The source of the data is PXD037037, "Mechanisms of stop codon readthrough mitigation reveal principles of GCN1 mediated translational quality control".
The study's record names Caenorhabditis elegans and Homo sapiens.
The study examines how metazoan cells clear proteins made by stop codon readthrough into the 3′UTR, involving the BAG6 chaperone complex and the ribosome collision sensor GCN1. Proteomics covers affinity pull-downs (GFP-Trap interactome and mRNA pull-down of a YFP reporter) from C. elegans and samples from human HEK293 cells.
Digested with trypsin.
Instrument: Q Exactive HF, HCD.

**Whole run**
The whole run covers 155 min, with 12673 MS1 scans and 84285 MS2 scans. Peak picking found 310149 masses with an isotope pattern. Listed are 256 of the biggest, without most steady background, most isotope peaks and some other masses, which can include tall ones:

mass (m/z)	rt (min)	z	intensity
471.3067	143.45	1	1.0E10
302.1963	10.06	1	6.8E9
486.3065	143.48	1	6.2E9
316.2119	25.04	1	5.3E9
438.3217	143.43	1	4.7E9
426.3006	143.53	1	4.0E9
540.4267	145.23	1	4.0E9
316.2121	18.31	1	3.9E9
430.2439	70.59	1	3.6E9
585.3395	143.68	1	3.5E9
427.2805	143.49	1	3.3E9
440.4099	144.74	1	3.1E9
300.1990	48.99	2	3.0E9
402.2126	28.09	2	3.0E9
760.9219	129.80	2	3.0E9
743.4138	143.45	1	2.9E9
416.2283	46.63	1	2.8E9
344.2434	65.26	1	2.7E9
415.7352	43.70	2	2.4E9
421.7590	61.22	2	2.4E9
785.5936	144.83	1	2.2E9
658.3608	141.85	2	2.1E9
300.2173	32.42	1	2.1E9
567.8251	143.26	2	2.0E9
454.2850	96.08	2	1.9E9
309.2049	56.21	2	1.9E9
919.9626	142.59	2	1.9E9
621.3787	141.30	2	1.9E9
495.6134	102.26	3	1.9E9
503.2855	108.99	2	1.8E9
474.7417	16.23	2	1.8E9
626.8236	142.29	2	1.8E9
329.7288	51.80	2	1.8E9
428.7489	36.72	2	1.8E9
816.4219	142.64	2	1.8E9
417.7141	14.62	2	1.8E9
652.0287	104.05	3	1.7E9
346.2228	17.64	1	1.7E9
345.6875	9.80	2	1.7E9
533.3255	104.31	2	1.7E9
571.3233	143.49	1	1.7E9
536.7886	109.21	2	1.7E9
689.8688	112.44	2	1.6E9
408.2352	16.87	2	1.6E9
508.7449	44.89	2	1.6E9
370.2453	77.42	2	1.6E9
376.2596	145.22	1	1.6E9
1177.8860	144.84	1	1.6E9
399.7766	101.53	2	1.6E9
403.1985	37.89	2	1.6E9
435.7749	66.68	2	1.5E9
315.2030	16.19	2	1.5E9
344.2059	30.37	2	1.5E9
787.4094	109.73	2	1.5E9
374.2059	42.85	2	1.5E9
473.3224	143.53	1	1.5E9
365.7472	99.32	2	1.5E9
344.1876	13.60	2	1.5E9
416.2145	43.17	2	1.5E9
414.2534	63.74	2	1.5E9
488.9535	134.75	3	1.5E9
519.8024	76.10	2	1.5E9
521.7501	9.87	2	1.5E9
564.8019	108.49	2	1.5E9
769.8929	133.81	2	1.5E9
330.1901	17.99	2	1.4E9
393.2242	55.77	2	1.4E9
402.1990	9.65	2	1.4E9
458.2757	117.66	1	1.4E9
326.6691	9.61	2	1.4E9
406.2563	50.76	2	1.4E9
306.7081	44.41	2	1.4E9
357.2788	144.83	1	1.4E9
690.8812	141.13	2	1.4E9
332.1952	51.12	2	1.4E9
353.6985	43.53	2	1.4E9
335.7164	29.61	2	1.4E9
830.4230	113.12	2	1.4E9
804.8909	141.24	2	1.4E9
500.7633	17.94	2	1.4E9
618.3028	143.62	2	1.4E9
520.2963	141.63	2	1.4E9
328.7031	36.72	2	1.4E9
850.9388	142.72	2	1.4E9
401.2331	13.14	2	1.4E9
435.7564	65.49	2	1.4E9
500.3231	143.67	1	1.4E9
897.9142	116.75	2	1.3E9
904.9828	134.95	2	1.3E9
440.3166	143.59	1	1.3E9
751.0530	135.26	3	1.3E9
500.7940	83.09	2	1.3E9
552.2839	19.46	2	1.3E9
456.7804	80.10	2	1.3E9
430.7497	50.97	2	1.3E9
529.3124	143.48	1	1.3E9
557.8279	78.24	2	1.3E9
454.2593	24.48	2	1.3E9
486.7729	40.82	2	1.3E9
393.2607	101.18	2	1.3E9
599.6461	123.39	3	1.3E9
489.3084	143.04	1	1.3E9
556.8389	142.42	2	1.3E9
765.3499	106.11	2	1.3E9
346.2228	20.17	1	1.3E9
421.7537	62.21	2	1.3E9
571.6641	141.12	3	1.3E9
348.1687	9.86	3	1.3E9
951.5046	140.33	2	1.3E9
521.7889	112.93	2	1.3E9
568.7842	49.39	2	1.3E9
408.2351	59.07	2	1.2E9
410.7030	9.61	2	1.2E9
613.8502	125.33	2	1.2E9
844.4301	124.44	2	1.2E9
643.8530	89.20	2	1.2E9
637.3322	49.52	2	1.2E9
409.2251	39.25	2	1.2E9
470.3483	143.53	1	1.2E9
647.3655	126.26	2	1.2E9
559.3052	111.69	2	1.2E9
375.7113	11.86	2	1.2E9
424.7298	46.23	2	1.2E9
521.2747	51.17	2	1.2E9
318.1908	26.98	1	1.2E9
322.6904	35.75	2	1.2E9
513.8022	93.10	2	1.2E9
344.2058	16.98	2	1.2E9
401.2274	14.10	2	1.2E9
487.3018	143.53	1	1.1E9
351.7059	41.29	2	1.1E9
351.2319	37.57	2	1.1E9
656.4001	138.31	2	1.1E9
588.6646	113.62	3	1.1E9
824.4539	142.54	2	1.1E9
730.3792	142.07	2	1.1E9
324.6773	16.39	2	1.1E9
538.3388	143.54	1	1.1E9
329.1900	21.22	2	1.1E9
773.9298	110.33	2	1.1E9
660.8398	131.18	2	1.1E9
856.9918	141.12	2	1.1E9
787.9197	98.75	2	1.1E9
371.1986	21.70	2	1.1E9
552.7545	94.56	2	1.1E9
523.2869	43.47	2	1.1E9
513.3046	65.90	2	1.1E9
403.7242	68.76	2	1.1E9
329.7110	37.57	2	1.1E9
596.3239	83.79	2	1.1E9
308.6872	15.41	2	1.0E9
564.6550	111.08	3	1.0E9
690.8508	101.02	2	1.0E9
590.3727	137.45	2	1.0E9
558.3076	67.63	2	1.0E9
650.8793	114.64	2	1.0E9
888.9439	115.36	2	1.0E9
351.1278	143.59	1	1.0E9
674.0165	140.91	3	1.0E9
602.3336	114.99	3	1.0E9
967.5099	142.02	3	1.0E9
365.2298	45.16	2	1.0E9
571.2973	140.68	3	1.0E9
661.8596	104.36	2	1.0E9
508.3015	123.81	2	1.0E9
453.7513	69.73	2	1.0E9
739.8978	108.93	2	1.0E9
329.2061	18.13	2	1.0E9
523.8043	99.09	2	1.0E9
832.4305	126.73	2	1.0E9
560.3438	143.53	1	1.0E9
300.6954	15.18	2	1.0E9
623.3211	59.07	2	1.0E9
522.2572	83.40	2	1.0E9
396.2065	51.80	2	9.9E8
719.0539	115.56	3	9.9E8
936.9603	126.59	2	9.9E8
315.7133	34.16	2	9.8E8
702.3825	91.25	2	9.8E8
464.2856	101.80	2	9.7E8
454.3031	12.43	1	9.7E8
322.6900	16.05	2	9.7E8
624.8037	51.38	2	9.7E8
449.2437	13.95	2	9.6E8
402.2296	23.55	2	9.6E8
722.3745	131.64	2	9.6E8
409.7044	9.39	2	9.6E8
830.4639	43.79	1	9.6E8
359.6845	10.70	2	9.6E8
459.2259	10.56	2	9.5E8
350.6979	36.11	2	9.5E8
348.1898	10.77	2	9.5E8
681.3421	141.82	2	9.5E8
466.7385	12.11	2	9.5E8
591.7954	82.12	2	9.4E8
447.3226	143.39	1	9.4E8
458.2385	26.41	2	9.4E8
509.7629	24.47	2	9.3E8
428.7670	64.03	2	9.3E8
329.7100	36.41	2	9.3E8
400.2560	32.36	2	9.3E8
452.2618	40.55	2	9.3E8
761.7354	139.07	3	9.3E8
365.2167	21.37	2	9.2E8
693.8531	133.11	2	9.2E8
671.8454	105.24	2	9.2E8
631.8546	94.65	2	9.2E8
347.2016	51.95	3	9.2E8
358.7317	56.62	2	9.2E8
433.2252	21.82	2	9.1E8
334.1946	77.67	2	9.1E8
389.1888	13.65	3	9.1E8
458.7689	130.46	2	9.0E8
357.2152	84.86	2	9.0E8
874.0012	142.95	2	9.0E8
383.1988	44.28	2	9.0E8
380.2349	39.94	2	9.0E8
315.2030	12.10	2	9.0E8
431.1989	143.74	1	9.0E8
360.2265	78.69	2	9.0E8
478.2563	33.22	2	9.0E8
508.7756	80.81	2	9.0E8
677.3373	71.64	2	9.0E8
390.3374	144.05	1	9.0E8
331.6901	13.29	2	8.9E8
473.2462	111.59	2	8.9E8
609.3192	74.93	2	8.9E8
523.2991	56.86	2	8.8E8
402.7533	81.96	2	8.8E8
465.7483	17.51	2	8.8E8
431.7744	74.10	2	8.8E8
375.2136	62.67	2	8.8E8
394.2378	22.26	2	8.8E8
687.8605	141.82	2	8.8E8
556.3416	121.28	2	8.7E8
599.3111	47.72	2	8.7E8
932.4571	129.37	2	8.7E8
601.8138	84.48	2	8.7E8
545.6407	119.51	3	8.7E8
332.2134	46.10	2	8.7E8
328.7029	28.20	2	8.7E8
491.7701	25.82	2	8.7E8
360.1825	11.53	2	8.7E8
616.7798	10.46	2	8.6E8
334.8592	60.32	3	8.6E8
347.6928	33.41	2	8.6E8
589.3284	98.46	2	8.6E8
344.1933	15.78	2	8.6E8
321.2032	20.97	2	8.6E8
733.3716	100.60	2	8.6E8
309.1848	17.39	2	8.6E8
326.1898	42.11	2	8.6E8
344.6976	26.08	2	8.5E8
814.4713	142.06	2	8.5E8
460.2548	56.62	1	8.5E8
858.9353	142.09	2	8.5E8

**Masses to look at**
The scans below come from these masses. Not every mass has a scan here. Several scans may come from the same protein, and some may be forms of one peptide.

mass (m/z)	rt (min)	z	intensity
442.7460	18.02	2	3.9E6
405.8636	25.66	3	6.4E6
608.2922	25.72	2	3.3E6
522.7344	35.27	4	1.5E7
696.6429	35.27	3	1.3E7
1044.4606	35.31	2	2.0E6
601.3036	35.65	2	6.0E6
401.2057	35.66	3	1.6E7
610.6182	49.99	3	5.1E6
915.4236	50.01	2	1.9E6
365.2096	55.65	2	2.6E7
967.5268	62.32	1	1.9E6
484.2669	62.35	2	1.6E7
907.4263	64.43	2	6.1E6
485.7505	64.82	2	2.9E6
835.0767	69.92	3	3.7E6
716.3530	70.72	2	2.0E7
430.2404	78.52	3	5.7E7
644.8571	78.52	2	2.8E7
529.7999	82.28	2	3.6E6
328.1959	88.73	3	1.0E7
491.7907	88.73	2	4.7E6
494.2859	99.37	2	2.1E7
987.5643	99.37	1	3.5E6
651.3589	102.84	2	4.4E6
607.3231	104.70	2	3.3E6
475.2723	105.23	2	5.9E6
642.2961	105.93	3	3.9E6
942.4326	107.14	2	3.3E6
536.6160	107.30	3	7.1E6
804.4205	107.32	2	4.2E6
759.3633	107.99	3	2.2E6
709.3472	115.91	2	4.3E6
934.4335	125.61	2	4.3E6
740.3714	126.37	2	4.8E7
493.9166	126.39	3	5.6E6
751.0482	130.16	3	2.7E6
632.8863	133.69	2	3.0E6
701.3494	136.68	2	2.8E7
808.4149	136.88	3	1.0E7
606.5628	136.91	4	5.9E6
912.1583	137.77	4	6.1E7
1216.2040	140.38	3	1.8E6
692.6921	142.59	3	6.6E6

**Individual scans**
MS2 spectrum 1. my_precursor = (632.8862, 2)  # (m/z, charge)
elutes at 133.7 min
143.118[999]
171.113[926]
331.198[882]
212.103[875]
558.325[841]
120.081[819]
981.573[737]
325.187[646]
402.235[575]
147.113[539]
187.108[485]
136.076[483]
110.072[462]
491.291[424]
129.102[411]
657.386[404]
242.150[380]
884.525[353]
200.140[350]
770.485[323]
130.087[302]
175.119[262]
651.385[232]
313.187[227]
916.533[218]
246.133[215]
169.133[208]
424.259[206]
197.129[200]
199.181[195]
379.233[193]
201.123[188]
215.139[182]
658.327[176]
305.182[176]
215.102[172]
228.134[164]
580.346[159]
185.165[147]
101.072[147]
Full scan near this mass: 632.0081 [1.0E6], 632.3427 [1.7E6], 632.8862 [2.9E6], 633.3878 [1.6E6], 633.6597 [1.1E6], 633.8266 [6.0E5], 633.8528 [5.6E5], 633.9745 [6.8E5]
Ion assignments: 147.11 = y1, 331.20 = y3, 402.24 = y4, 558.33 = y6, 770.49 = y8, 884.53 = y9, 981.57 = y10, 491.29 = y10(2+), 171.11 = b2, 129.10 = y1-H2O, 130.09 = y1-NH3, 313.19 = y3-H2O, 143.12 = a2, 200.14 = NL-CO internal, 212.10 = PN internal, 228.13 = NL internal, 325.19 = IPN internal, 424.26 = PNLV internal, 580.35 = PNLVGV internal
Top candidate: GLIPNLVGVAPSK (0.99)

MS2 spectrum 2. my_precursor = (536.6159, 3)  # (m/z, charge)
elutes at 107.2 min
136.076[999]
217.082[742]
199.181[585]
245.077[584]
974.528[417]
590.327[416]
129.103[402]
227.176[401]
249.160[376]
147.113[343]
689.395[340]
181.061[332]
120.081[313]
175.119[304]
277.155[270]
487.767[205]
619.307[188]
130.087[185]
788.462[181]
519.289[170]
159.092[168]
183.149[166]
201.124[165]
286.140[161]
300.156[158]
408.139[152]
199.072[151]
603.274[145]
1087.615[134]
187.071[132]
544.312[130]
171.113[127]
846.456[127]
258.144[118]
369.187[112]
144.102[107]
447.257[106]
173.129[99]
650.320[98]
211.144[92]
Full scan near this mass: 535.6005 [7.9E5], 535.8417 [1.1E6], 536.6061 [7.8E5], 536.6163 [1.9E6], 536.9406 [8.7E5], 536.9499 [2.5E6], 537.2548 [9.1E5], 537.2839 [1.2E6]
Ion assignments: 147.11 = y1, 519.29 = y4, 590.33 = y5, 689.40 = y6, 788.46 = y7, 974.53 = y9, 487.77 = y9(2+), 1087.62 = y10, 544.31 = y10(2+), 245.08 = b2, 408.14 = b3, 129.10 = y1-H2O, 130.09 = y1-NH3, 217.08 = a2, 171.11 = IG internal, 187.07 = GE internal, 199.18 = LI-CO internal, 227.18 = LI internal, 249.16 = YL-CO internal, 258.14 = VAS internal, 277.16 = YL internal, 286.14 = GEV internal, 300.16 = IGE internal, 136.08 = Y immonium
Top candidate: DEYLIGEVVASERK (0.99)

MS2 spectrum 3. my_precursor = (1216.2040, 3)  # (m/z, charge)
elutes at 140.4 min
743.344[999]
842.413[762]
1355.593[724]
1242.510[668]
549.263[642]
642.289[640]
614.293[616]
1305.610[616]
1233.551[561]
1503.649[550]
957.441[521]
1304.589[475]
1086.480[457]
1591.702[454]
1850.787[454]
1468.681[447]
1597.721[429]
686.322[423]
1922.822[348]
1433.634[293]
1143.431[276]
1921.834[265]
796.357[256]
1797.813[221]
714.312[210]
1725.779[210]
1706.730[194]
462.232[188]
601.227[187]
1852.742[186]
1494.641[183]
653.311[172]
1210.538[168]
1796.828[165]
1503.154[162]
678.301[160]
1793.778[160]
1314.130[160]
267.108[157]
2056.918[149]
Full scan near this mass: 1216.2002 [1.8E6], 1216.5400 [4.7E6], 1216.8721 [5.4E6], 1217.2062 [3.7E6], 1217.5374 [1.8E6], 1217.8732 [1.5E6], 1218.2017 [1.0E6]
Ion assignments: no assignments
Top candidate: not identified

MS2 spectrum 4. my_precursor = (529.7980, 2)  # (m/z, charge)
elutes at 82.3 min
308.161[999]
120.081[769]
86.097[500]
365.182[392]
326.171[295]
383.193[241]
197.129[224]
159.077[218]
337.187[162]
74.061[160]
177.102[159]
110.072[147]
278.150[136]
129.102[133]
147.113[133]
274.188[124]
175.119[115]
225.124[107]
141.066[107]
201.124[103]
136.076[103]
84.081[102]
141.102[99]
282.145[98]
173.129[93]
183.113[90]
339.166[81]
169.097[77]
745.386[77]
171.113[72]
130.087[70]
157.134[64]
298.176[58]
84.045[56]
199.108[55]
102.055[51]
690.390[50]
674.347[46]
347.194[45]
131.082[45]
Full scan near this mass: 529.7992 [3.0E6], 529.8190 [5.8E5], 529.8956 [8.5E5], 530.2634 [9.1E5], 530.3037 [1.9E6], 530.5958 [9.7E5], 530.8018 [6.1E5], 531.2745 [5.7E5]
Ion assignments: 175.12 = y1, 274.19 = y2, 674.35 = y6, 745.39 = y7, 201.12 = b2, 183.11 = b2-H2O, 173.13 = a2, 74.06 = T immonium, 86.10 = L/I immonium
Top candidate: VTIAIGDDVR (0.99)

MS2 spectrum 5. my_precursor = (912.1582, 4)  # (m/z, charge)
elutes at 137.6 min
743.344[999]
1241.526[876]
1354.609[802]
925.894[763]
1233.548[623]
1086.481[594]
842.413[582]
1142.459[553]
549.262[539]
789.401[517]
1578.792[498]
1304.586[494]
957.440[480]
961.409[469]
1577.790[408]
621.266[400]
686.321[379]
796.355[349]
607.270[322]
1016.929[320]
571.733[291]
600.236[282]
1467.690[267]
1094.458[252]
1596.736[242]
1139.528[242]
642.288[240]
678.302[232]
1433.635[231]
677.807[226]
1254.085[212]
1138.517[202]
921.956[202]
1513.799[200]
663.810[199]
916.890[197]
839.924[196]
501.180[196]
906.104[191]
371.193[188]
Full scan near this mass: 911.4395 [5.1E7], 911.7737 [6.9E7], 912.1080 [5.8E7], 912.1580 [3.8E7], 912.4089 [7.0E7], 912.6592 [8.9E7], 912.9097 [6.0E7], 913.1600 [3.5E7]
Ion assignments: 549.26 = y5, 686.32 = y6, 743.34 = y7, 842.41 = y8, 957.44 = y9, 1086.48 = y10, 1233.55 = y11, 1304.59 = y12, 1433.64 = y13, 925.89 = y18(2+), 961.41 = y19(2+), 642.29 = b5, 796.36 = b7, 1142.46 = b10, 571.73 = b10(2+), 1241.53 = b11, 621.27 = b11(2+), 1354.61 = b12, 677.81 = b12(2+), 1467.69 = b13, 1596.74 = b14, 916.89 = y18-H2O(2+), 1016.93 = y20-NH3(2+), 371.19 = LEQ internal
Top candidate: FLDEHPGGC[Carbamidomethyl]EVLLEQAGSDGTEAFEDVGHSTDAR (0.99)

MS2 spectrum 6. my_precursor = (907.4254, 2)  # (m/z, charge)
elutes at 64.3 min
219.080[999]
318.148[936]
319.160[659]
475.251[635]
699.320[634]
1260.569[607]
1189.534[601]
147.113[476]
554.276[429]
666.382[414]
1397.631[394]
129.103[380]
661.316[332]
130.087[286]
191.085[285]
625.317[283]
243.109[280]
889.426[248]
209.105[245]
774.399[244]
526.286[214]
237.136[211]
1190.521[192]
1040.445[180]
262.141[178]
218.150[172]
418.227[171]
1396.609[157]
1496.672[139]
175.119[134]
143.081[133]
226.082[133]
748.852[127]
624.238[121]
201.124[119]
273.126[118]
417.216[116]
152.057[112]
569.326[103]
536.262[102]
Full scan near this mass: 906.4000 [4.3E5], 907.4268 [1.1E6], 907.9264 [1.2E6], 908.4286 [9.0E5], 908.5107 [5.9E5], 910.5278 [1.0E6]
Ion assignments: 147.11 = y1, 262.14 = y2, 319.16 = y3, 418.23 = y4, 475.25 = y5, 661.32 = y7, 774.40 = y8, 889.43 = y9, 1189.53 = y12, 1260.57 = y13, 1397.63 = y14, 699.32 = y14(2+), 748.85 = y15(2+), 219.08 = b2, 318.15 = b3, 417.22 = b4, 554.28 = b5, 625.32 = b6, 1040.45 = b10, 1396.61 = b14, 129.10 = y1-H2O, 130.09 = y1-NH3, 536.26 = b5-H2O, 191.09 = a2, 209.11 = HA internal, 237.14 = VH internal
Top candidate: SMVVHAGQDDLGEGVGDK (0.99)

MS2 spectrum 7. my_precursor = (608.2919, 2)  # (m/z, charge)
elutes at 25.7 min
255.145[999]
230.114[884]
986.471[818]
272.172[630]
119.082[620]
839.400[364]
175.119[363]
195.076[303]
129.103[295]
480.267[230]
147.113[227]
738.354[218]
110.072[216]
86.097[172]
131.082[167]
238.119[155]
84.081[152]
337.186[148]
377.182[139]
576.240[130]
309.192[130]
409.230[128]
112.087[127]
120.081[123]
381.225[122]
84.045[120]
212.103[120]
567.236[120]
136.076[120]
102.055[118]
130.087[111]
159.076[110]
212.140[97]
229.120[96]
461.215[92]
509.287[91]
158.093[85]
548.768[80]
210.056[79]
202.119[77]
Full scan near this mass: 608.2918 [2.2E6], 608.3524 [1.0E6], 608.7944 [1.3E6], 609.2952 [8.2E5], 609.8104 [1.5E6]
Ion assignments: 175.12 = y1, 272.17 = y2, 409.23 = y3, 480.27 = y4, 738.35 = y6, 839.40 = y7, 986.47 = y8, 230.11 = b2, 377.18 = b3, 158.09 = y1-NH3, 255.15 = y2-NH3, 548.77 = y9-H2O(2+), 212.10 = b2-H2O, 202.12 = a2, 84.05 = E-H2O immonium, 102.06 = E immonium, 110.07 = H immonium, 112.09 = R-NH3 immonium, 120.08 = F immonium
Top candidate: TQFTEEAHPR (0.99)

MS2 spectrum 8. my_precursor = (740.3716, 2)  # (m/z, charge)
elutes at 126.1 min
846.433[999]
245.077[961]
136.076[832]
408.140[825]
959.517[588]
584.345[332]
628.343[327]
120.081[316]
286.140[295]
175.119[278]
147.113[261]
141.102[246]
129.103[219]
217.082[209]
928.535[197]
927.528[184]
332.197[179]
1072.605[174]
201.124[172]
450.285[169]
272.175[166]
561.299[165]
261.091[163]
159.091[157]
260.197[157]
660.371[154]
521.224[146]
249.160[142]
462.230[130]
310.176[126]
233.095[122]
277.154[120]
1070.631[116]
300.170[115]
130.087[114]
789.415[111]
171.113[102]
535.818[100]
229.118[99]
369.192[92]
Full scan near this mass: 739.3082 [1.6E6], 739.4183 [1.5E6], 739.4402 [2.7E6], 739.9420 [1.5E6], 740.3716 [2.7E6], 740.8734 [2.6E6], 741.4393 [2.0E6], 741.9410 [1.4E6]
Relative to scan 2, the neutral mass is about 128.10 Da lighter. Recurring here: that scan's b2 and b3. Shifted by that mass: that scan's y5 to 462.23 (y4 here), y6 to 561.30 (y5 here), y7 to 660.37 (y6 here), y9 to 846.43 (y8 here), y10 to 959.52 (y9 here).
Ion assignments: 175.12 = y1, 462.23 = y4, 561.30 = y5, 660.37 = y6, 789.42 = y7, 846.43 = y8, 959.52 = y9, 1072.61 = y10, 245.08 = b2, 408.14 = b3, 521.22 = b4, 217.08 = a2, 171.11 = IG internal, 201.12 = EV-CO internal, 229.12 = EV internal, 249.16 = YL-CO internal, 277.15 = YL internal, 286.14 = GEV internal, 136.08 = Y immonium
Top candidate: DEYLIGEVVASER (0.99)

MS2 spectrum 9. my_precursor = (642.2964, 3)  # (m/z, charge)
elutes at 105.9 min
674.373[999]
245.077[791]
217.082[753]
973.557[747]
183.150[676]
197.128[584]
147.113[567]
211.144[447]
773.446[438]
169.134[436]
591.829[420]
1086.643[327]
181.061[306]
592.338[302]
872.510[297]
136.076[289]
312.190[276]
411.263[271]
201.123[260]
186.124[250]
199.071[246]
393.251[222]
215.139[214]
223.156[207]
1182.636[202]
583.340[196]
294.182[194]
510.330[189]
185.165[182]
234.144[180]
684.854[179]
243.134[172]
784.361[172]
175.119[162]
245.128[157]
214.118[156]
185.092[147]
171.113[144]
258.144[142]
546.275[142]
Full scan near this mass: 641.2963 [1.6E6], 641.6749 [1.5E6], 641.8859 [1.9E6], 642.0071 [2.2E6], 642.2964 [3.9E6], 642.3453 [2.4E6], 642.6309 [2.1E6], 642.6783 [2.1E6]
Ion assignments: 147.11 = y1, 784.36 = y12(2+), 245.08 = b2, 258.14 = y2-NH3, 217.08 = a2
Top candidate: DELEEFEHQLQDHQK (0.60) / none of these (0.40)

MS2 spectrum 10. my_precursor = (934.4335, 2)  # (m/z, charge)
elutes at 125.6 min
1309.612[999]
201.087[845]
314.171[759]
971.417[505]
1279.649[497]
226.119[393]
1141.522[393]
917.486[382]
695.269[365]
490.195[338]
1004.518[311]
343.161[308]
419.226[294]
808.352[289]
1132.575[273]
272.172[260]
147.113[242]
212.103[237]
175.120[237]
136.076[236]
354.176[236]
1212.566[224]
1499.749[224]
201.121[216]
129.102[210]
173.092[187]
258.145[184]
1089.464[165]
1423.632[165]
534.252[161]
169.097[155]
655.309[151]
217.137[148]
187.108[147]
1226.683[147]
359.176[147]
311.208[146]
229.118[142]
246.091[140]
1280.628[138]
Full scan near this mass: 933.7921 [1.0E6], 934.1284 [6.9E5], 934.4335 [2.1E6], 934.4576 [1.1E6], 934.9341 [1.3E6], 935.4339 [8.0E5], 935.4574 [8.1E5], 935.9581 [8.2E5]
Ion assignments: 147.11 = y1, 695.27 = y6, 808.35 = y7, 971.42 = y8, 1141.52 = y10, 1212.57 = y11, 1309.61 = y12, 655.31 = y12(2+), 201.09 = b2, 314.17 = b3, 129.10 = y1-H2O, 258.15 = y2-H2O, 173.09 = a2, 169.10 = PA internal, 212.10 = NP internal, 226.12 = PAG internal, 246.09 = MN internal, 359.18 = LMN internal, 136.08 = Y immonium
Top candidate: AELMNPAGIYIC[Carbamidomethyl]DGSQ[Deamidated]K (0.45) / none of these (0.55)

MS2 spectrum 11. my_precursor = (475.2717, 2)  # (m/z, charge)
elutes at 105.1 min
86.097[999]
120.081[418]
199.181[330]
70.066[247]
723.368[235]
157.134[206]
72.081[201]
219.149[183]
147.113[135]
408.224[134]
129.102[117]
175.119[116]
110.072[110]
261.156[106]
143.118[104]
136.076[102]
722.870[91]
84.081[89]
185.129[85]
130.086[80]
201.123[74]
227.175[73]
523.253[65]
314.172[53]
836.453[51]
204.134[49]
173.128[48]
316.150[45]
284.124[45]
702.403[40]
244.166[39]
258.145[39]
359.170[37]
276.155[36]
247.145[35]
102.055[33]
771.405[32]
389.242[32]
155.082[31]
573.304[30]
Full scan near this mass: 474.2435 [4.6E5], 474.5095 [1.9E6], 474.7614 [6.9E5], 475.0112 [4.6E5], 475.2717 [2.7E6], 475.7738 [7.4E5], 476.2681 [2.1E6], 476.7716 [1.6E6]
Ion assignments: 147.11 = y1, 204.13 = y2, 261.16 = y3, 408.22 = y4, 523.25 = y5, 723.37 = y7, 836.45 = y8, 227.18 = b2, 129.10 = y1-H2O, 130.09 = y1-NH3, 199.18 = a2, 173.13 = LS-CO internal, 201.12 = LS internal, 316.15 = SID internal, 84.08 = K-NH3 immonium, 86.10 = L/I immonium, 120.08 = F immonium
Top candidate: ILSIDFGGK (0.99)

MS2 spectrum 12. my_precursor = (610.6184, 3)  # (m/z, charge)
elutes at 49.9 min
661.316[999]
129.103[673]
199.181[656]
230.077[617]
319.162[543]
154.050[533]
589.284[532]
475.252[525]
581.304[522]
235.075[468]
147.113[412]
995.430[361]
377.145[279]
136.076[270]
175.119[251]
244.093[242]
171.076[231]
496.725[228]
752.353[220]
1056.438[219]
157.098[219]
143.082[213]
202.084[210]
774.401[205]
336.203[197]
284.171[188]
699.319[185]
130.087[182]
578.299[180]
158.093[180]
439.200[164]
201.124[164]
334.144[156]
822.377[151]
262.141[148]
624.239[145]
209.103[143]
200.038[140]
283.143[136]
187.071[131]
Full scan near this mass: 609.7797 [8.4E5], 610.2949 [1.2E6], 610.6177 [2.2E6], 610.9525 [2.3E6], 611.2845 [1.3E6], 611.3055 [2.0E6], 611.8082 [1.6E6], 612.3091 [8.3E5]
Against scan 6, the neutral mass is about 16.00 Da heavier. Recurring here: scan 6's y1, y2, y3, y5, y7, y8 and y14(2+). Shifted by that mass: that scan's b2 to 235.08, b3 to 334.14, b10 to 1056.44.
Ion assignments: 147.11 = y1, 262.14 = y2, 319.16 = y3, 475.25 = y5, 661.32 = y7, 774.40 = y8, 699.32 = y14(2+), 235.08 = b2, 334.14 = b3, 1056.44 = b10, 129.10 = y1-H2O, 130.09 = y1-NH3, 171.08 = b2-CH4SO, 589.28 = prec-CH4SO(3+), 244.09 = GEG internal, 336.20 = VVH internal
Top candidate: SM[Oxidation]VVHAGQDDLGEGVGDK (0.99)

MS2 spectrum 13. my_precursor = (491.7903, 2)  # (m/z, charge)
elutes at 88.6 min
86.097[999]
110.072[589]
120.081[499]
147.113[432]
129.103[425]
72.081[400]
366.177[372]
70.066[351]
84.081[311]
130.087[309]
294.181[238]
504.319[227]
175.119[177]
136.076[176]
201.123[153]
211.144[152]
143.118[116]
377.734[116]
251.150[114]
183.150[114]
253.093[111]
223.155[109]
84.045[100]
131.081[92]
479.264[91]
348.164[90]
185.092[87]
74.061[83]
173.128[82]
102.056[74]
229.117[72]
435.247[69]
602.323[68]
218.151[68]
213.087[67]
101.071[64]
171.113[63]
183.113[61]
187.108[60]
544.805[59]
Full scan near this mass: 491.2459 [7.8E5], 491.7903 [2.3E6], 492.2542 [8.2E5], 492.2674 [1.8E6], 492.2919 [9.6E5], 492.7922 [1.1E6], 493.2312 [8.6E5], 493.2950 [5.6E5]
Ion assignments: 147.11 = y1, 294.18 = y2, 504.32 = y4, 377.73 = y6(2+), 435.25 = y7(2+), 229.12 = b2, 366.18 = b3, 479.26 = b4, 129.10 = y1-H2O, 130.09 = y1-NH3, 348.16 = b3-H2O, 201.12 = a2, 183.15 = IP-CO internal, 211.14 = IP internal, 223.16 = HI-CO internal, 251.15 = HI internal, 253.09 = N[Deamidated]H internal, 70.07 = P immonium, 84.08 = K-NH3 immonium, 86.10 = L/I immonium, 110.07 = H immonium, 120.08 = F immonium
Top candidate: LN[Deamidated]HIPIFK (0.99)

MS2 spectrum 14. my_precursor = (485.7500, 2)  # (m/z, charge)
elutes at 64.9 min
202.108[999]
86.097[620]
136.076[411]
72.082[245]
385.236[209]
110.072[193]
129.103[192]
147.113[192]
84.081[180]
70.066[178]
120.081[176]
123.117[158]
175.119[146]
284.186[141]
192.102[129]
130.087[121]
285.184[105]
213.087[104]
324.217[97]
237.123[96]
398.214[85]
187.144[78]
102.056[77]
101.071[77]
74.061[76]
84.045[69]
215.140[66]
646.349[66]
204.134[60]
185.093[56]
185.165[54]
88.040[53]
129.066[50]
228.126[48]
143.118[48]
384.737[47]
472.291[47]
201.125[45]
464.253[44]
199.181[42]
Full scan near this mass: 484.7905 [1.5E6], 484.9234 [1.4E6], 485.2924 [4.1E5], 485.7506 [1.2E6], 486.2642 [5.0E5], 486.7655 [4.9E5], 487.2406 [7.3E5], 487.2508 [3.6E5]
Ion assignments: 147.11 = y1, 204.13 = y2, 464.25 = y4, 129.10 = y1-H2O, 130.09 = y1-NH3, 237.12 = a2, 74.06 = T immonium, 84.05 = E-H2O immonium, 84.08 = K-NH3 immonium, 86.10 = L/I immonium, 102.06 = E immonium, 136.08 = Y immonium
Top candidate: YTIELM[Oxidation]GK (0.90)

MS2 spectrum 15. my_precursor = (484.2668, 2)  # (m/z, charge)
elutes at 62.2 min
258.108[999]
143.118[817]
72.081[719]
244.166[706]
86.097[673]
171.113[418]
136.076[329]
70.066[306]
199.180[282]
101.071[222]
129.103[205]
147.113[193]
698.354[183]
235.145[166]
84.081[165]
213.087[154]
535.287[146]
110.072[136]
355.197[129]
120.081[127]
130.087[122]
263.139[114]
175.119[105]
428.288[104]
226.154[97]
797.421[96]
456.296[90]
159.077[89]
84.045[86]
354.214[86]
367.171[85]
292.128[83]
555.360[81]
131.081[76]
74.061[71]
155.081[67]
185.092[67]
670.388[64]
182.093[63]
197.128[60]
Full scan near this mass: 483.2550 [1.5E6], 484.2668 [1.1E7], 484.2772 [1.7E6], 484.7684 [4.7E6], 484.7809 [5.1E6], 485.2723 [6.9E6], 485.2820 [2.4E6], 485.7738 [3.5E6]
Ion assignments: 147.11 = y1, 244.17 = y2, 535.29 = y4, 698.35 = y5, 797.42 = y6, 171.11 = b2, 129.10 = y1-H2O, 130.09 = y1-NH3, 226.15 = y2-H2O, 354.21 = y3-H2O, 355.20 = y3-NH3, 143.12 = a2, 235.15 = VY-CO internal, 263.14 = VY internal, 292.13 = YQ internal, 70.07 = P immonium, 72.08 = V immonium, 84.05 = Q-NH3 immonium, 84.08 = K-NH3 immonium, 86.10 = L/I immonium, 101.07 = Q immonium, 136.08 = Y immonium
Top candidate: GLVYYQPK (0.99)

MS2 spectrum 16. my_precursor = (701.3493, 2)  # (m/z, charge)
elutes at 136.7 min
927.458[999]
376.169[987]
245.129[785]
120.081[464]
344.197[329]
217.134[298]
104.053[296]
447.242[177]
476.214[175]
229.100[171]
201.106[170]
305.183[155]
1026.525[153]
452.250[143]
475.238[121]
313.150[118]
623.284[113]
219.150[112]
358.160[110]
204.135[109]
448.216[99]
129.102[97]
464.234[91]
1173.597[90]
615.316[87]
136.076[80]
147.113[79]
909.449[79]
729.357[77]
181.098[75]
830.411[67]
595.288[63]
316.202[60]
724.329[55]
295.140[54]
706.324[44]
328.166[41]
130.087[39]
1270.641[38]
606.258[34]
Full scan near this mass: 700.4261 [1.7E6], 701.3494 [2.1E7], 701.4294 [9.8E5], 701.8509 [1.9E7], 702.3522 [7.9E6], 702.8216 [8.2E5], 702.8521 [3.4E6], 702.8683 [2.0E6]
Ion assignments: 147.11 = y1, 204.14 = y2, 305.18 = y3, 452.25 = y4, 615.32 = y5, 729.36 = y6, 830.41 = y7, 927.46 = y8, 464.23 = y8(2+), 1026.53 = y9, 1173.60 = y10, 1270.64 = y11, 229.10 = b2, 376.17 = b3, 475.24 = b4, 129.10 = y1-H2O, 130.09 = y1-NH3, 909.45 = y8-H2O, 358.16 = b3-H2O, 201.11 = a2, 447.24 = a4, 217.13 = PF-CO internal, 245.13 = PF internal, 295.14 = PTN-H2O internal, 313.15 = PTN internal, 344.20 = PFV internal, 476.21 = PTNY internal, 623.28 = PTNYF internal, 724.33 = PTNYFT internal, 104.05 = M immonium, 120.08 = F immonium, 136.08 = Y immonium
Top candidate: MPFVPTNYFTGK (0.99)

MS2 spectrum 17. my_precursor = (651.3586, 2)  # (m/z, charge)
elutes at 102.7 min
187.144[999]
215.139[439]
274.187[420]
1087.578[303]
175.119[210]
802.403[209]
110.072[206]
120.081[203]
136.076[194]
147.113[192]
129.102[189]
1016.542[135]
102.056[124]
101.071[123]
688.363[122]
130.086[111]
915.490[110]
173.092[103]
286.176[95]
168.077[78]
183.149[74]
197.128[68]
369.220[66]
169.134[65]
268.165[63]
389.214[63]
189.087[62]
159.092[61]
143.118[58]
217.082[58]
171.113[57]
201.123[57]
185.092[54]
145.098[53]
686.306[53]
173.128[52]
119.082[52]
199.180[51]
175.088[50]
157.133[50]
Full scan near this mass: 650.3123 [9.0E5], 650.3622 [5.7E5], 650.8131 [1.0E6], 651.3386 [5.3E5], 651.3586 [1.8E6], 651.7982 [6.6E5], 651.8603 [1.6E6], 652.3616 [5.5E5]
Ion assignments: 175.12 = y1, 274.19 = y2, 389.21 = y3, 688.36 = y6, 802.40 = y7, 915.49 = y8, 1016.54 = y9, 1087.58 = y10, 215.14 = b2, 286.18 = b3, 197.13 = b2-H2O, 268.17 = b3-H2O, 187.14 = a2, 143.12 = GL-CO internal, 145.10 = AT-CO internal, 171.11 = GL internal, 173.09 = AT internal, 102.06 = E immonium
Top candidate: TIATLNGLEDVR (0.99)

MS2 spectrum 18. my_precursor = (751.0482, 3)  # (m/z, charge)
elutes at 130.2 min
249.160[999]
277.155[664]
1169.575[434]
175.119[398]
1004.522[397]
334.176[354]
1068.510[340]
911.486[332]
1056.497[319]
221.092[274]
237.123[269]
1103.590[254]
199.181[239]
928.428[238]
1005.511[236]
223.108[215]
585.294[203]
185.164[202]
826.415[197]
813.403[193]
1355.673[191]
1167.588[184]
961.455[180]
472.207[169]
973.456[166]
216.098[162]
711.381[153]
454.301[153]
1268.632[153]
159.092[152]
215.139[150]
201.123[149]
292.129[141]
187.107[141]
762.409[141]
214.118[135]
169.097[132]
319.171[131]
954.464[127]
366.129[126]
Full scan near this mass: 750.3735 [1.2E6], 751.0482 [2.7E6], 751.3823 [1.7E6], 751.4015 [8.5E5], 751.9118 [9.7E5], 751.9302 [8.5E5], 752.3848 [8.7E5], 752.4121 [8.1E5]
Ion assignments: 175.12 = y1, 472.21 = y3, 585.29 = y4, 813.40 = y6, 928.43 = y7, 1056.50 = y8, 1169.58 = y9, 1268.63 = y10, 1355.67 = y11, 277.16 = b2, 334.18 = y5-NH3(2+), 249.16 = a2, 169.10 = SV-H2O internal, 187.11 = SV internal, 216.10 = NT internal, 292.13 = YQ internal
Top candidate: IYLYQNTSVIQDEVLC[Carbamidomethyl]HR (0.99)

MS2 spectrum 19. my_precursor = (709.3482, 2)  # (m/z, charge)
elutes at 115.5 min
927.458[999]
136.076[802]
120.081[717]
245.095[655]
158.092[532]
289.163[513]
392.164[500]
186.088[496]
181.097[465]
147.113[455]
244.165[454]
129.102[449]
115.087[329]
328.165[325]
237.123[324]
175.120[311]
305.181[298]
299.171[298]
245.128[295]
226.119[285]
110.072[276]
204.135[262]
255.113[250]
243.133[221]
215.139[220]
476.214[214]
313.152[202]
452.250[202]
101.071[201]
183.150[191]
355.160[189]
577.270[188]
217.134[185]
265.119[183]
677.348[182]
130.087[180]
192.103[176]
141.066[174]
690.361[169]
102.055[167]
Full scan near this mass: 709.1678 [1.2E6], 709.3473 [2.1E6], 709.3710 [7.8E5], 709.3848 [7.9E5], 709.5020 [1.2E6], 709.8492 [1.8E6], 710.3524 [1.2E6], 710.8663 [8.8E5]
Against scan 16, the neutral mass is about 16.00 Da heavier. Recurring here: that scan's y1, y2, y3, y4 and y8. Shifted by that mass: that scan's b2 to 245.10, b3 to 392.16.
Ion assignments: 147.11 = y1, 204.14 = y2, 305.18 = y3, 452.25 = y4, 927.46 = y8, 245.10 = b2, 392.16 = b3, 129.10 = y1-H2O, 130.09 = y1-NH3, 181.10 = b2-CH4SO, 328.17 = b3-CH4SO, 677.35 = prec-CH4SO(2+), 313.15 = PTN internal, 476.21 = PTNY internal, 120.08 = F immonium, 136.08 = Y immonium
Top candidate: M[Oxidation]PFVPTNYFTGK (0.99)

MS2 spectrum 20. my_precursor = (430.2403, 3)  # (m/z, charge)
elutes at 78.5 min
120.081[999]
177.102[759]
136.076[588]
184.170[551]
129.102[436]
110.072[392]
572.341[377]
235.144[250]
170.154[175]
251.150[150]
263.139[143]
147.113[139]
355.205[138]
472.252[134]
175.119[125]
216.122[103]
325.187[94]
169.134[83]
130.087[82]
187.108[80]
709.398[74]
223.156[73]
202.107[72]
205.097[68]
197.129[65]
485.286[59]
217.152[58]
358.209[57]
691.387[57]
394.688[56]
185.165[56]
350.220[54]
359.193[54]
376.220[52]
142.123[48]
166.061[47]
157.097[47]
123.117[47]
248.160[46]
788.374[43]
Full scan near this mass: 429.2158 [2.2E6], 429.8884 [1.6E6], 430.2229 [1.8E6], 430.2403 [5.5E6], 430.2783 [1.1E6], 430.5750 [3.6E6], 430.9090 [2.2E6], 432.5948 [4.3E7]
Ion assignments: 147.11 = y1, 248.16 = y2, 376.22 = y3, 572.34 = y5, 709.40 = y6, 355.21 = y6(2+), 205.10 = b2, 359.19 = b6(2+), 129.10 = y1-H2O, 130.09 = y1-NH3, 358.21 = y3-H2O, 691.39 = y6-H2O, 177.10 = a2, 169.13 = PV-CO internal, 197.13 = PV internal, 223.16 = LH-CO internal, 235.14 = YV-CO internal, 251.15 = LH internal, 263.14 = YV internal, 325.19 = PVQ internal, 350.22 = VLH internal, 110.07 = H immonium, 120.08 = F immonium, 136.08 = Y immonium
Top candidate: GFYVLHPVQTK (0.99)

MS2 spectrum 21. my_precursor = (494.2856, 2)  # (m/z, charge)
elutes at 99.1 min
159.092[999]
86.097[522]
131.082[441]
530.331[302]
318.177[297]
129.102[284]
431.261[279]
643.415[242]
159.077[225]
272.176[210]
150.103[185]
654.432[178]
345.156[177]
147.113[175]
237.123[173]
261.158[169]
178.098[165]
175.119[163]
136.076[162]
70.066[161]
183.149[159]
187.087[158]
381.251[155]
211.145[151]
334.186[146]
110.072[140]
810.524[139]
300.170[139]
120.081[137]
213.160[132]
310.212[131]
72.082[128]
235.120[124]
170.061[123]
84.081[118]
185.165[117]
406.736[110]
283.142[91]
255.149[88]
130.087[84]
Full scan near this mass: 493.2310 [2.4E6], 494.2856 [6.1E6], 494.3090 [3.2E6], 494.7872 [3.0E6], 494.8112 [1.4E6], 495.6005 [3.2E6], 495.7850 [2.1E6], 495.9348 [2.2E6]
Ion assignments: 147.11 = y1, 261.16 = y2, 318.18 = y3, 431.26 = y4, 530.33 = y5, 643.42 = y6, 159.08 = b2, 345.16 = b3, 129.10 = y1-H2O, 130.09 = y1-NH3, 406.74 = y7-NH3(2+), 131.08 = a2, 185.17 = LV-CO internal, 213.16 = LV internal, 272.18 = WL-CO internal, 300.17 = WL internal, 72.08 = V immonium, 84.08 = K-NH3 immonium, 86.10 = L/I immonium, 159.09 = W immonium
Top candidate: SAWLVIGNK (0.99)

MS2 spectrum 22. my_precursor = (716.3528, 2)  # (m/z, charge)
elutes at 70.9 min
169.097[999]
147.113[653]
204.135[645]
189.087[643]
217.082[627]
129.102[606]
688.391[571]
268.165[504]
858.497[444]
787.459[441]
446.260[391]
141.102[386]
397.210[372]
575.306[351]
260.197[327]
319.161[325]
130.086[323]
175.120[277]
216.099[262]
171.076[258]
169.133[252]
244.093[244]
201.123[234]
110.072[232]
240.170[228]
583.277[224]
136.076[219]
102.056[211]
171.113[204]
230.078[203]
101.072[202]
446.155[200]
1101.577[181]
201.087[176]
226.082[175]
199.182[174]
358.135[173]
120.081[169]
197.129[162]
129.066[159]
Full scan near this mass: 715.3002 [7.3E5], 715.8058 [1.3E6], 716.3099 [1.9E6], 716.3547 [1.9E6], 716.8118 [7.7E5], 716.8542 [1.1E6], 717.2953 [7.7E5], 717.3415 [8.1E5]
Ion assignments: 147.11 = y1, 260.20 = y2, 446.26 = y4, 575.31 = y5, 688.39 = y6, 787.46 = y7, 858.50 = y8, 1101.58 = y10, 217.08 = b2, 446.16 = b4, 129.10 = y1-H2O, 130.09 = y1-NH3, 189.09 = a2, 358.14 = NDQ internal, 101.07 = Q immonium, 102.06 = E immonium
Top candidate: SENDQAVIEGEIK (0.99)

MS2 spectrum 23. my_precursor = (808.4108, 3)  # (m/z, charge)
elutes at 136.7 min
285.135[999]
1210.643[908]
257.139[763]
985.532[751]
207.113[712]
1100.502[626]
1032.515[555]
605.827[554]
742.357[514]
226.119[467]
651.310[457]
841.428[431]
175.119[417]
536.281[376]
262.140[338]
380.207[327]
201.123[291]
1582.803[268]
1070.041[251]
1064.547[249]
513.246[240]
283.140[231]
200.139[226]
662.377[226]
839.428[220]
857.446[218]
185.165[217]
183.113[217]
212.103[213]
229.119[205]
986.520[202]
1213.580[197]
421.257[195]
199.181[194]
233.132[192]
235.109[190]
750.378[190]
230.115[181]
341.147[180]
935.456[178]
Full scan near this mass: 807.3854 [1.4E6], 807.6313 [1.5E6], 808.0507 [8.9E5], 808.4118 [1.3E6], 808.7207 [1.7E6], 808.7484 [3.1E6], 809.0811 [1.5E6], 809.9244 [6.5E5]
Ion assignments: 262.14 = y2, 985.53 = y8, 1210.64 = y10, 605.83 = y10(2+), 662.38 = y11(2+), 1582.80 = y14, 1070.04 = y19(2+), 285.14 = b2, 513.25 = b4, 742.36 = b6, 841.43 = b7, 1100.50 = b10, 1213.58 = b11, 380.21 = b3-H2O, 257.14 = a2, 201.12 = LD-CO internal, 212.10 = TQ-H2O internal, 226.12 = PQ internal, 229.12 = LD internal, 230.12 = TQ internal
Top candidate: HFLDTQVGSDLPQPIRDELDK (0.90)

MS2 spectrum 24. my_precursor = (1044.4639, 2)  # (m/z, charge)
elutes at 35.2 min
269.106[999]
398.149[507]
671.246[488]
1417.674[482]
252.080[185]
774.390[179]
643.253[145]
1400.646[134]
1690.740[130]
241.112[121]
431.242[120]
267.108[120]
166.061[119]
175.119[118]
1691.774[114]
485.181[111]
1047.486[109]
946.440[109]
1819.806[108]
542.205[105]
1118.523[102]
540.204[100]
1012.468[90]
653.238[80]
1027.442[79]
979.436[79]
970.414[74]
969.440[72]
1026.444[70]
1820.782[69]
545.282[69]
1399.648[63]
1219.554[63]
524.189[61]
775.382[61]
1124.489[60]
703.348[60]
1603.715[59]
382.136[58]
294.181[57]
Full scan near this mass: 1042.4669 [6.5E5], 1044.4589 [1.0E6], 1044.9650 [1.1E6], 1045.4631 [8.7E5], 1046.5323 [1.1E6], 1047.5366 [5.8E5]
Ion assignments: 294.18 = y2, 431.24 = y3, 545.28 = y4, 703.35 = y6, 774.39 = y7, 946.44 = y9, 1047.49 = y10, 1118.52 = y11, 1417.67 = y14, 1819.81 = y18, 269.11 = b2, 398.15 = b3, 485.18 = b4, 542.21 = b5, 671.25 = b6, 1399.65 = y14-H2O, 1400.65 = y14-NH3, 970.41 = y19-NH3(2+), 524.19 = b5-H2O, 653.24 = b6-H2O, 241.11 = a2, 643.25 = a6, 267.11 = HE internal
Top candidate: MHESGEPTTATGDASANHFK (0.99)

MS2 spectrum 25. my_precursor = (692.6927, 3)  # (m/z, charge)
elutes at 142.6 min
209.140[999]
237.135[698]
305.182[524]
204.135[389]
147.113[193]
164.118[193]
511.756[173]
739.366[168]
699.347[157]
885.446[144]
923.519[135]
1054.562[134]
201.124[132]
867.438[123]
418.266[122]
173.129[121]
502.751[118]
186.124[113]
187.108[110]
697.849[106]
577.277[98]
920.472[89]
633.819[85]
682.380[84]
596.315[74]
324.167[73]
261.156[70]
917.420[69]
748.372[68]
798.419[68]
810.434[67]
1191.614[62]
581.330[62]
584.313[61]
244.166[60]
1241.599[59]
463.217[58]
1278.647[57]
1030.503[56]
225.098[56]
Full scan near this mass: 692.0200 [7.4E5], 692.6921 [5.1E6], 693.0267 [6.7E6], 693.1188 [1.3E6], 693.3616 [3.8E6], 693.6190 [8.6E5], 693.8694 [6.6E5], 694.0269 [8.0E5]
Ion assignments: 147.11 = y1, 204.14 = y2, 305.18 = y3, 418.27 = y4, 581.33 = y5, 682.38 = y6, 810.43 = y7, 923.52 = y8, 1054.56 = y9, 1191.61 = y10, 596.32 = y10(2+), 1278.65 = y11, 920.47 = y16(2+), 237.14 = b2, 324.17 = b3, 699.35 = b6, 798.42 = b7, 885.45 = b8, 511.76 = b9(2+), 577.28 = b10(2+), 633.82 = b11(2+), 697.85 = b12(2+), 748.37 = b13(2+), 186.12 = y2-H2O, 187.11 = y2-NH3, 201.12 = y4-NH3(2+), 867.44 = b8-H2O, 502.75 = b9-H2O(2+), 739.37 = b13-H2O(2+), 209.14 = a2, 225.10 = SH internal, 463.22 = SLFD internal
Top candidate: HVSLFDVSHMLQTYITGK (0.99)

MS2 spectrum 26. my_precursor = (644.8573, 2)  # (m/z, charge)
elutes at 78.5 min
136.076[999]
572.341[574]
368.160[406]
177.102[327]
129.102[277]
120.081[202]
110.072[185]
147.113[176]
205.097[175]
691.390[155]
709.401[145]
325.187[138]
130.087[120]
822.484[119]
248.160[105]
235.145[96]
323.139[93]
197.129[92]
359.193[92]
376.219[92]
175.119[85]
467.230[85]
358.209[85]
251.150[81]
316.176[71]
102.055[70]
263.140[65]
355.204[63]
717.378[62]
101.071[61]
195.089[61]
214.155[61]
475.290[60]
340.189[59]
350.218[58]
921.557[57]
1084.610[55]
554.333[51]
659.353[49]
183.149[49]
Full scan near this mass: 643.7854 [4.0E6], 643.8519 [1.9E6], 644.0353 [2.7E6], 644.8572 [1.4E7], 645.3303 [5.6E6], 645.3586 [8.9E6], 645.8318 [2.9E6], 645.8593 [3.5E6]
The same neutral mass as scan 20, at another charge and at about the same time. Shared peaks include that scan's b2, b6(2+), y1, y2, y3, y5, y6 and y6(2+).
Ion assignments: 147.11 = y1, 248.16 = y2, 376.22 = y3, 475.29 = y4, 572.34 = y5, 709.40 = y6, 355.20 = y6(2+), 822.48 = y7, 921.56 = y8, 1084.61 = y9, 205.10 = b2, 368.16 = b3, 467.23 = b4, 717.38 = b6, 359.19 = b6(2+), 129.10 = y1-H2O, 130.09 = y1-NH3, 358.21 = y3-H2O, 554.33 = y5-H2O, 691.39 = y6-H2O, 177.10 = a2, 197.13 = PV internal, 235.15 = YV-CO internal, 251.15 = LH internal, 263.14 = YV internal, 325.19 = PVQ internal, 350.22 = VLH internal, 101.07 = Q immonium, 110.07 = H immonium, 120.08 = F immonium, 136.08 = Y immonium
Top candidate: GFYVLHPVQTK (0.99)

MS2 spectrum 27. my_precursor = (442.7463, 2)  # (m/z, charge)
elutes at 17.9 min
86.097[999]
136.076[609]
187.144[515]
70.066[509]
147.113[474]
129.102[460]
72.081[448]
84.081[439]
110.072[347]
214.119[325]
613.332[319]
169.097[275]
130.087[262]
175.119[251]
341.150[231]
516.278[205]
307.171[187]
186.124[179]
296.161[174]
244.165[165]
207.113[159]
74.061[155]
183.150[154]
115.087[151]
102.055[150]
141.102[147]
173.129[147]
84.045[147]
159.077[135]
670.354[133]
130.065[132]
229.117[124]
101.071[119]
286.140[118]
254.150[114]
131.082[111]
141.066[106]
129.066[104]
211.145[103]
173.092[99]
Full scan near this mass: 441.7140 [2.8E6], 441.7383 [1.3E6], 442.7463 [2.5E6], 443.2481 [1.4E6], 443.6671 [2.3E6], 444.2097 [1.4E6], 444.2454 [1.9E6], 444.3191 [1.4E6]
Ion assignments: 147.11 = y1, 613.33 = y5, 307.17 = y5(2+), 670.35 = y6, 129.10 = y1-H2O, 130.09 = y1-NH3, 254.15 = b3-H2O, 74.06 = a1, 187.14 = a2, 244.17 = a3, 84.05 = E-H2O immonium, 84.08 = K-NH3 immonium, 86.10 = L/I immonium, 102.06 = E immonium, 110.07 = H immonium
Top candidate: TIGELSHK (0.50) / none of these (0.50)

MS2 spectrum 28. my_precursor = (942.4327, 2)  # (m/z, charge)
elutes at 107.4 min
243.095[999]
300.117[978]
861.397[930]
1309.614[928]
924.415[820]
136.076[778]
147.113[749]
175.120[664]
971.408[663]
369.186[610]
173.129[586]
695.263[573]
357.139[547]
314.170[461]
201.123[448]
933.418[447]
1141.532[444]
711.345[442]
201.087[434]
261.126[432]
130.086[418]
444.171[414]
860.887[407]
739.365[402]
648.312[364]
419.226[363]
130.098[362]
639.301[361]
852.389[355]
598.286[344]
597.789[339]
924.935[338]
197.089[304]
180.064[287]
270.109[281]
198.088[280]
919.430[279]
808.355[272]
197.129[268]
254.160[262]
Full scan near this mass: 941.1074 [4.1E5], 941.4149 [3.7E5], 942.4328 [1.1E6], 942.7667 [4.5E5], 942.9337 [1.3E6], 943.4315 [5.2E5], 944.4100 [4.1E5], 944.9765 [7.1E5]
Ion assignments: 147.11 = y1, 695.26 = y6, 808.36 = y7, 971.41 = y8, 1141.53 = y10, 1309.61 = y12, 201.09 = b2, 314.17 = b3, 130.09 = y1-NH3, 933.42 = prec-H2O(2+), 136.08 = Y immonium
Top candidate: AELM[Oxidation]NPAGIYIC[Carbamidomethyl]DGSQ[Deamidated]K (0.50) / none of these (0.50)

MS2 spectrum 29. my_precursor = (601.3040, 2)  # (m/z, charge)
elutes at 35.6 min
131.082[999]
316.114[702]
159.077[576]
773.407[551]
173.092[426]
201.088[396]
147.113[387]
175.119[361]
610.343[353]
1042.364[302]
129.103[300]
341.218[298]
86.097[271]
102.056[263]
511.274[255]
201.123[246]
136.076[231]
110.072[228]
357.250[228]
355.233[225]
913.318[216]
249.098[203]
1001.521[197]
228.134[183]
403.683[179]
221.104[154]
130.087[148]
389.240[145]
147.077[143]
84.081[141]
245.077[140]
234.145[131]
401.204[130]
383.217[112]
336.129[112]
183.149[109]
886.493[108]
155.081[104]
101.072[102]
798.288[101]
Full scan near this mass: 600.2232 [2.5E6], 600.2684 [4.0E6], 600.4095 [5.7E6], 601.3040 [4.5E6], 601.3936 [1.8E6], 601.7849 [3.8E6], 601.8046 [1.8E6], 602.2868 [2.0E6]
Ion assignments: 175.12 = y1, 383.22 = y3, 511.27 = y4, 610.34 = y5, 773.41 = y6, 886.49 = y7, 1001.52 = y8, 201.09 = b2, 316.11 = b3, 173.09 = a2, 228.13 = VQ internal, 245.08 = ED internal, 86.10 = L/I immonium, 101.07 = Q immonium, 102.06 = E immonium, 110.07 = H immonium, 136.08 = Y immonium
Top candidate: AEDIYVQAHR (0.99)

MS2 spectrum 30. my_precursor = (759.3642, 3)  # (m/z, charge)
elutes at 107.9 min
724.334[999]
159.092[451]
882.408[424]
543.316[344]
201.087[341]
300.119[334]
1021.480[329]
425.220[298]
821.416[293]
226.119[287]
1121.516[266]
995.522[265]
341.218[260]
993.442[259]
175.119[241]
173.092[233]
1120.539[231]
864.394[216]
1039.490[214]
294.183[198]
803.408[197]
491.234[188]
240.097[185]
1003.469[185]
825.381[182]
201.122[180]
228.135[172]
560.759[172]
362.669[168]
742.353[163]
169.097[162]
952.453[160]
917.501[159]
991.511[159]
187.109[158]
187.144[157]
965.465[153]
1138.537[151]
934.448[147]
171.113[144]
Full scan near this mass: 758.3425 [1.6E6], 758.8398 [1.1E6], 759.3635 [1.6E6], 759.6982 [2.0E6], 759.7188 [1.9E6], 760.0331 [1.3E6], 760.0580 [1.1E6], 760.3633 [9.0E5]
Ion assignments: 294.18 = y2, 425.22 = y3, 724.33 = y6, 362.67 = y6(2+), 825.38 = y7, 882.41 = y8, 201.09 = b2, 821.42 = b7, 952.45 = b8, 1039.49 = b9, 1138.54 = b10, 864.39 = y8-H2O, 993.44 = y9-NH3, 560.76 = y10-H2O(2+), 803.41 = b7-H2O, 934.45 = b8-H2O, 1021.48 = b9-H2O, 1120.54 = b10-H2O, 1121.52 = b10-NH3, 173.09 = a2, 169.10 = SV-H2O internal, 187.11 = SV internal, 228.14 = VQ internal, 300.12 = PSD internal
Top candidate: EAILEHQMSVQQGTPSDMFK (0.99)

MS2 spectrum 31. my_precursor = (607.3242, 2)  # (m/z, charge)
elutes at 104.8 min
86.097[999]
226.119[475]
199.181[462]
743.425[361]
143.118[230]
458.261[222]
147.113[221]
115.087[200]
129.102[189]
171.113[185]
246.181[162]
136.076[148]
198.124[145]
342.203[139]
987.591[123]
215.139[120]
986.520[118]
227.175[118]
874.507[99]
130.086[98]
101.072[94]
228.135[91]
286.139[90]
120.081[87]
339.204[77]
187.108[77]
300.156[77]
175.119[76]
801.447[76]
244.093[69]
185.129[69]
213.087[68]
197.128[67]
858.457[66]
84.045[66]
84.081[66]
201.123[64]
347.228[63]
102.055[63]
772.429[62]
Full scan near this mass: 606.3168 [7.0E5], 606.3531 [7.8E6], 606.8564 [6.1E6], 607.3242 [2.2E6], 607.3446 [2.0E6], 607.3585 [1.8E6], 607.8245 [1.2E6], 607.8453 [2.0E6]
Ion assignments: 175.12 = y1, 743.43 = y7, 858.46 = y8, 986.52 = y9, 228.14 = b2, 84.05 = Q-NH3 immonium, 86.10 = L/I immonium, 101.07 = Q immonium
Top candidate: INQDPLGIMGR (0.90)

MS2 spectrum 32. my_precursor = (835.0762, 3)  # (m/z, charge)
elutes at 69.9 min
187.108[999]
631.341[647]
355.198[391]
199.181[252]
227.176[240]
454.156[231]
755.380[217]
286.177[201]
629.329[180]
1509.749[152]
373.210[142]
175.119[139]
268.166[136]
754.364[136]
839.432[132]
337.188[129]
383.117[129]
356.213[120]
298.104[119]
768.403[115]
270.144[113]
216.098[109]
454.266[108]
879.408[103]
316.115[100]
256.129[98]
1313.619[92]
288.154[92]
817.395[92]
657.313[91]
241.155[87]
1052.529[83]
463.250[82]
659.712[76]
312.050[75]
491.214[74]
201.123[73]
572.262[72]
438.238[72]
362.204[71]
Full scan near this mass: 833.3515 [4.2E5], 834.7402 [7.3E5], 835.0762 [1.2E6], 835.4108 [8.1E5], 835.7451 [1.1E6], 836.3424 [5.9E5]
Ion assignments: no assignments
Top candidate: unassigned

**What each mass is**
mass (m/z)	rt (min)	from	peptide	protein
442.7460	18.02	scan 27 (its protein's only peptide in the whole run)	TIGELSHK (uncertain)	inpp-4b, if the peptide is right (rests on one peptide)
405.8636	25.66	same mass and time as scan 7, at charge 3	TQFTEEAHPR	rpac-40
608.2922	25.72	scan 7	TQFTEEAHPR	rpac-40
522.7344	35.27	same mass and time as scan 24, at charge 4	MHESGEPTTATGDASANHFK	Mitochondrial ornithine transporter 1 (Q10050)
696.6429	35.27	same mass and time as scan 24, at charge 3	MHESGEPTTATGDASANHFK	Mitochondrial ornithine transporter 1 (Q10050)
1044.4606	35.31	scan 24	MHESGEPTTATGDASANHFK	Mitochondrial ornithine transporter 1 (Q10050)
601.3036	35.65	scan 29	AEDIYVQAHR	mrpl-45
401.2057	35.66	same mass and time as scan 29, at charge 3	AEDIYVQAHR	mrpl-45
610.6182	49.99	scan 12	SM[Oxidation]VVHAGQDDLGEGVGDK	sod-1
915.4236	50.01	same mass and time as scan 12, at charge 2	SM[Oxidation]VVHAGQDDLGEGVGDK	sod-1
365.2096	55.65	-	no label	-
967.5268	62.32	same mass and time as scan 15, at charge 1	GLVYYQPK	Secreted protein (O45855)
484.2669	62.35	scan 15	GLVYYQPK	Secreted protein (O45855)
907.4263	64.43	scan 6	SMVVHAGQDDLGEGVGDK	sod-1
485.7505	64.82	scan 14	YTIELM[Oxidation]GK	Secreted protein (O45855)
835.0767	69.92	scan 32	no label	-
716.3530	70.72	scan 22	SENDQAVIEGEIK	sod-1
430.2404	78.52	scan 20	GFYVLHPVQTK	Secreted protein (O45855)
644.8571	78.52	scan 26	GFYVLHPVQTK	Secreted protein (O45855)
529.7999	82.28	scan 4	VTIAIGDDVR	nbet-1
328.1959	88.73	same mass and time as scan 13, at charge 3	LN[Deamidated]HIPIFK	pck-1
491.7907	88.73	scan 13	LN[Deamidated]HIPIFK	pck-1
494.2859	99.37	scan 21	SAWLVIGNK	cytb-5.1
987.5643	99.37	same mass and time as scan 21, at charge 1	SAWLVIGNK	cytb-5.1
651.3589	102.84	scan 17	TIATLNGLEDVR	Mitochondrial ornithine transporter 1 (Q10050)
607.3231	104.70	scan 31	INQDPLGIMGR	gana-1
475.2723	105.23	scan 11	ILSIDFGGK	Protein KRI1 homolog (Q20760)
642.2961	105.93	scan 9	DELEEFEHQLQDHQK (uncertain)	csn-4, if the peptide is right
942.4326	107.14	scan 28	AELM[Oxidation]NPAGIYIC[Carbamidomethyl]DGSQ[Deamidated]K (uncertain)	pck-1, if the peptide is right
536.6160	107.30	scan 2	DEYLIGEVVASERK	cytb-5.1
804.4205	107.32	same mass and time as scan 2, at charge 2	DEYLIGEVVASERK	cytb-5.1
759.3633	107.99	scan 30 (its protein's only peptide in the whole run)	EAILEHQMSVQQGTPSDMFK	T24H10.1 (rests on one peptide)
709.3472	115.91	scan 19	M[Oxidation]PFVPTNYFTGK	gcst-1
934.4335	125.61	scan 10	AELMNPAGIYIC[Carbamidomethyl]DGSQ[Deamidated]K (only a guess)	pck-1, if the peptide is right
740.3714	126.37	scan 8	DEYLIGEVVASER	cytb-5.1
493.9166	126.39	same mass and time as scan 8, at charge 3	DEYLIGEVVASER	cytb-5.1
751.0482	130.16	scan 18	IYLYQNTSVIQDEVLC[Carbamidomethyl]HR	rpac-40
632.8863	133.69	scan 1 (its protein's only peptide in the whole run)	GLIPNLVGVAPSK	Carrier protein (C2) (G5EEG6) (rests on one peptide)
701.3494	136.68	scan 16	MPFVPTNYFTGK	gcst-1
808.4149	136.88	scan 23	HFLDTQVGSDLPQPIRDELDK	pck-1
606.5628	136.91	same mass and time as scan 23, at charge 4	HFLDTQVGSDLPQPIRDELDK	pck-1
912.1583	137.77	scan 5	FLDEHPGGC[Carbamidomethyl]EVLLEQAGSDGTEAFEDVGHSTDAR	cytb-5.1
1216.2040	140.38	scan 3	no label	-
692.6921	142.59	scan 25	HVSLFDVSHMLQTYITGK	gcst-1

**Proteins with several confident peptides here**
- Scans 2, 5, 8 and 21: 4 peptides of Cytochrome b5 (cytb-5.1, Q93315). These scans cover residues 20-28, 35-68 and 72-85 of its 134 residues.
- Scans 6, 12 and 22: 2 peptides of Superoxide dismutase [Cu-Zn] (sod-1, P34697). These scans cover residues 46-58 and 138-155 of its 180 residues.
- Scans 7 and 18: 2 peptides of DNA-directed RNA polymerases I and III subunit RPAC1 (rpac-40, Q9UAY9). These scans cover residues 99-116 and 203-212 of its 366 residues.
- Scans 13 and 23: 2 peptides of Phosphoenolpyruvate carboxykinase [GTP] (pck-1, O44906). These scans cover residues 27-34 and 623-643 of its 651 residues. Scans 10 and 28 may belong here too.
- Scans 14, 15, 20 and 26: 3 peptides of Secreted protein (CELE_T27E7.1, O45855). These scans cover residues 80-87, 139-149 and 183-190 of its 226 residues.
- Scans 16, 19 and 25: 2 peptides of Aminomethyltransferase (gcst-1, Q22968). These scans cover residues 68-85 and 391-402 of its 402 residues.
- Scans 17 and 24: 2 peptides of Mitochondrial ornithine transporter 1 (CELE_T10F2.2, Q10050). These scans cover residues 1-20 and 104-115 of its 301 residues.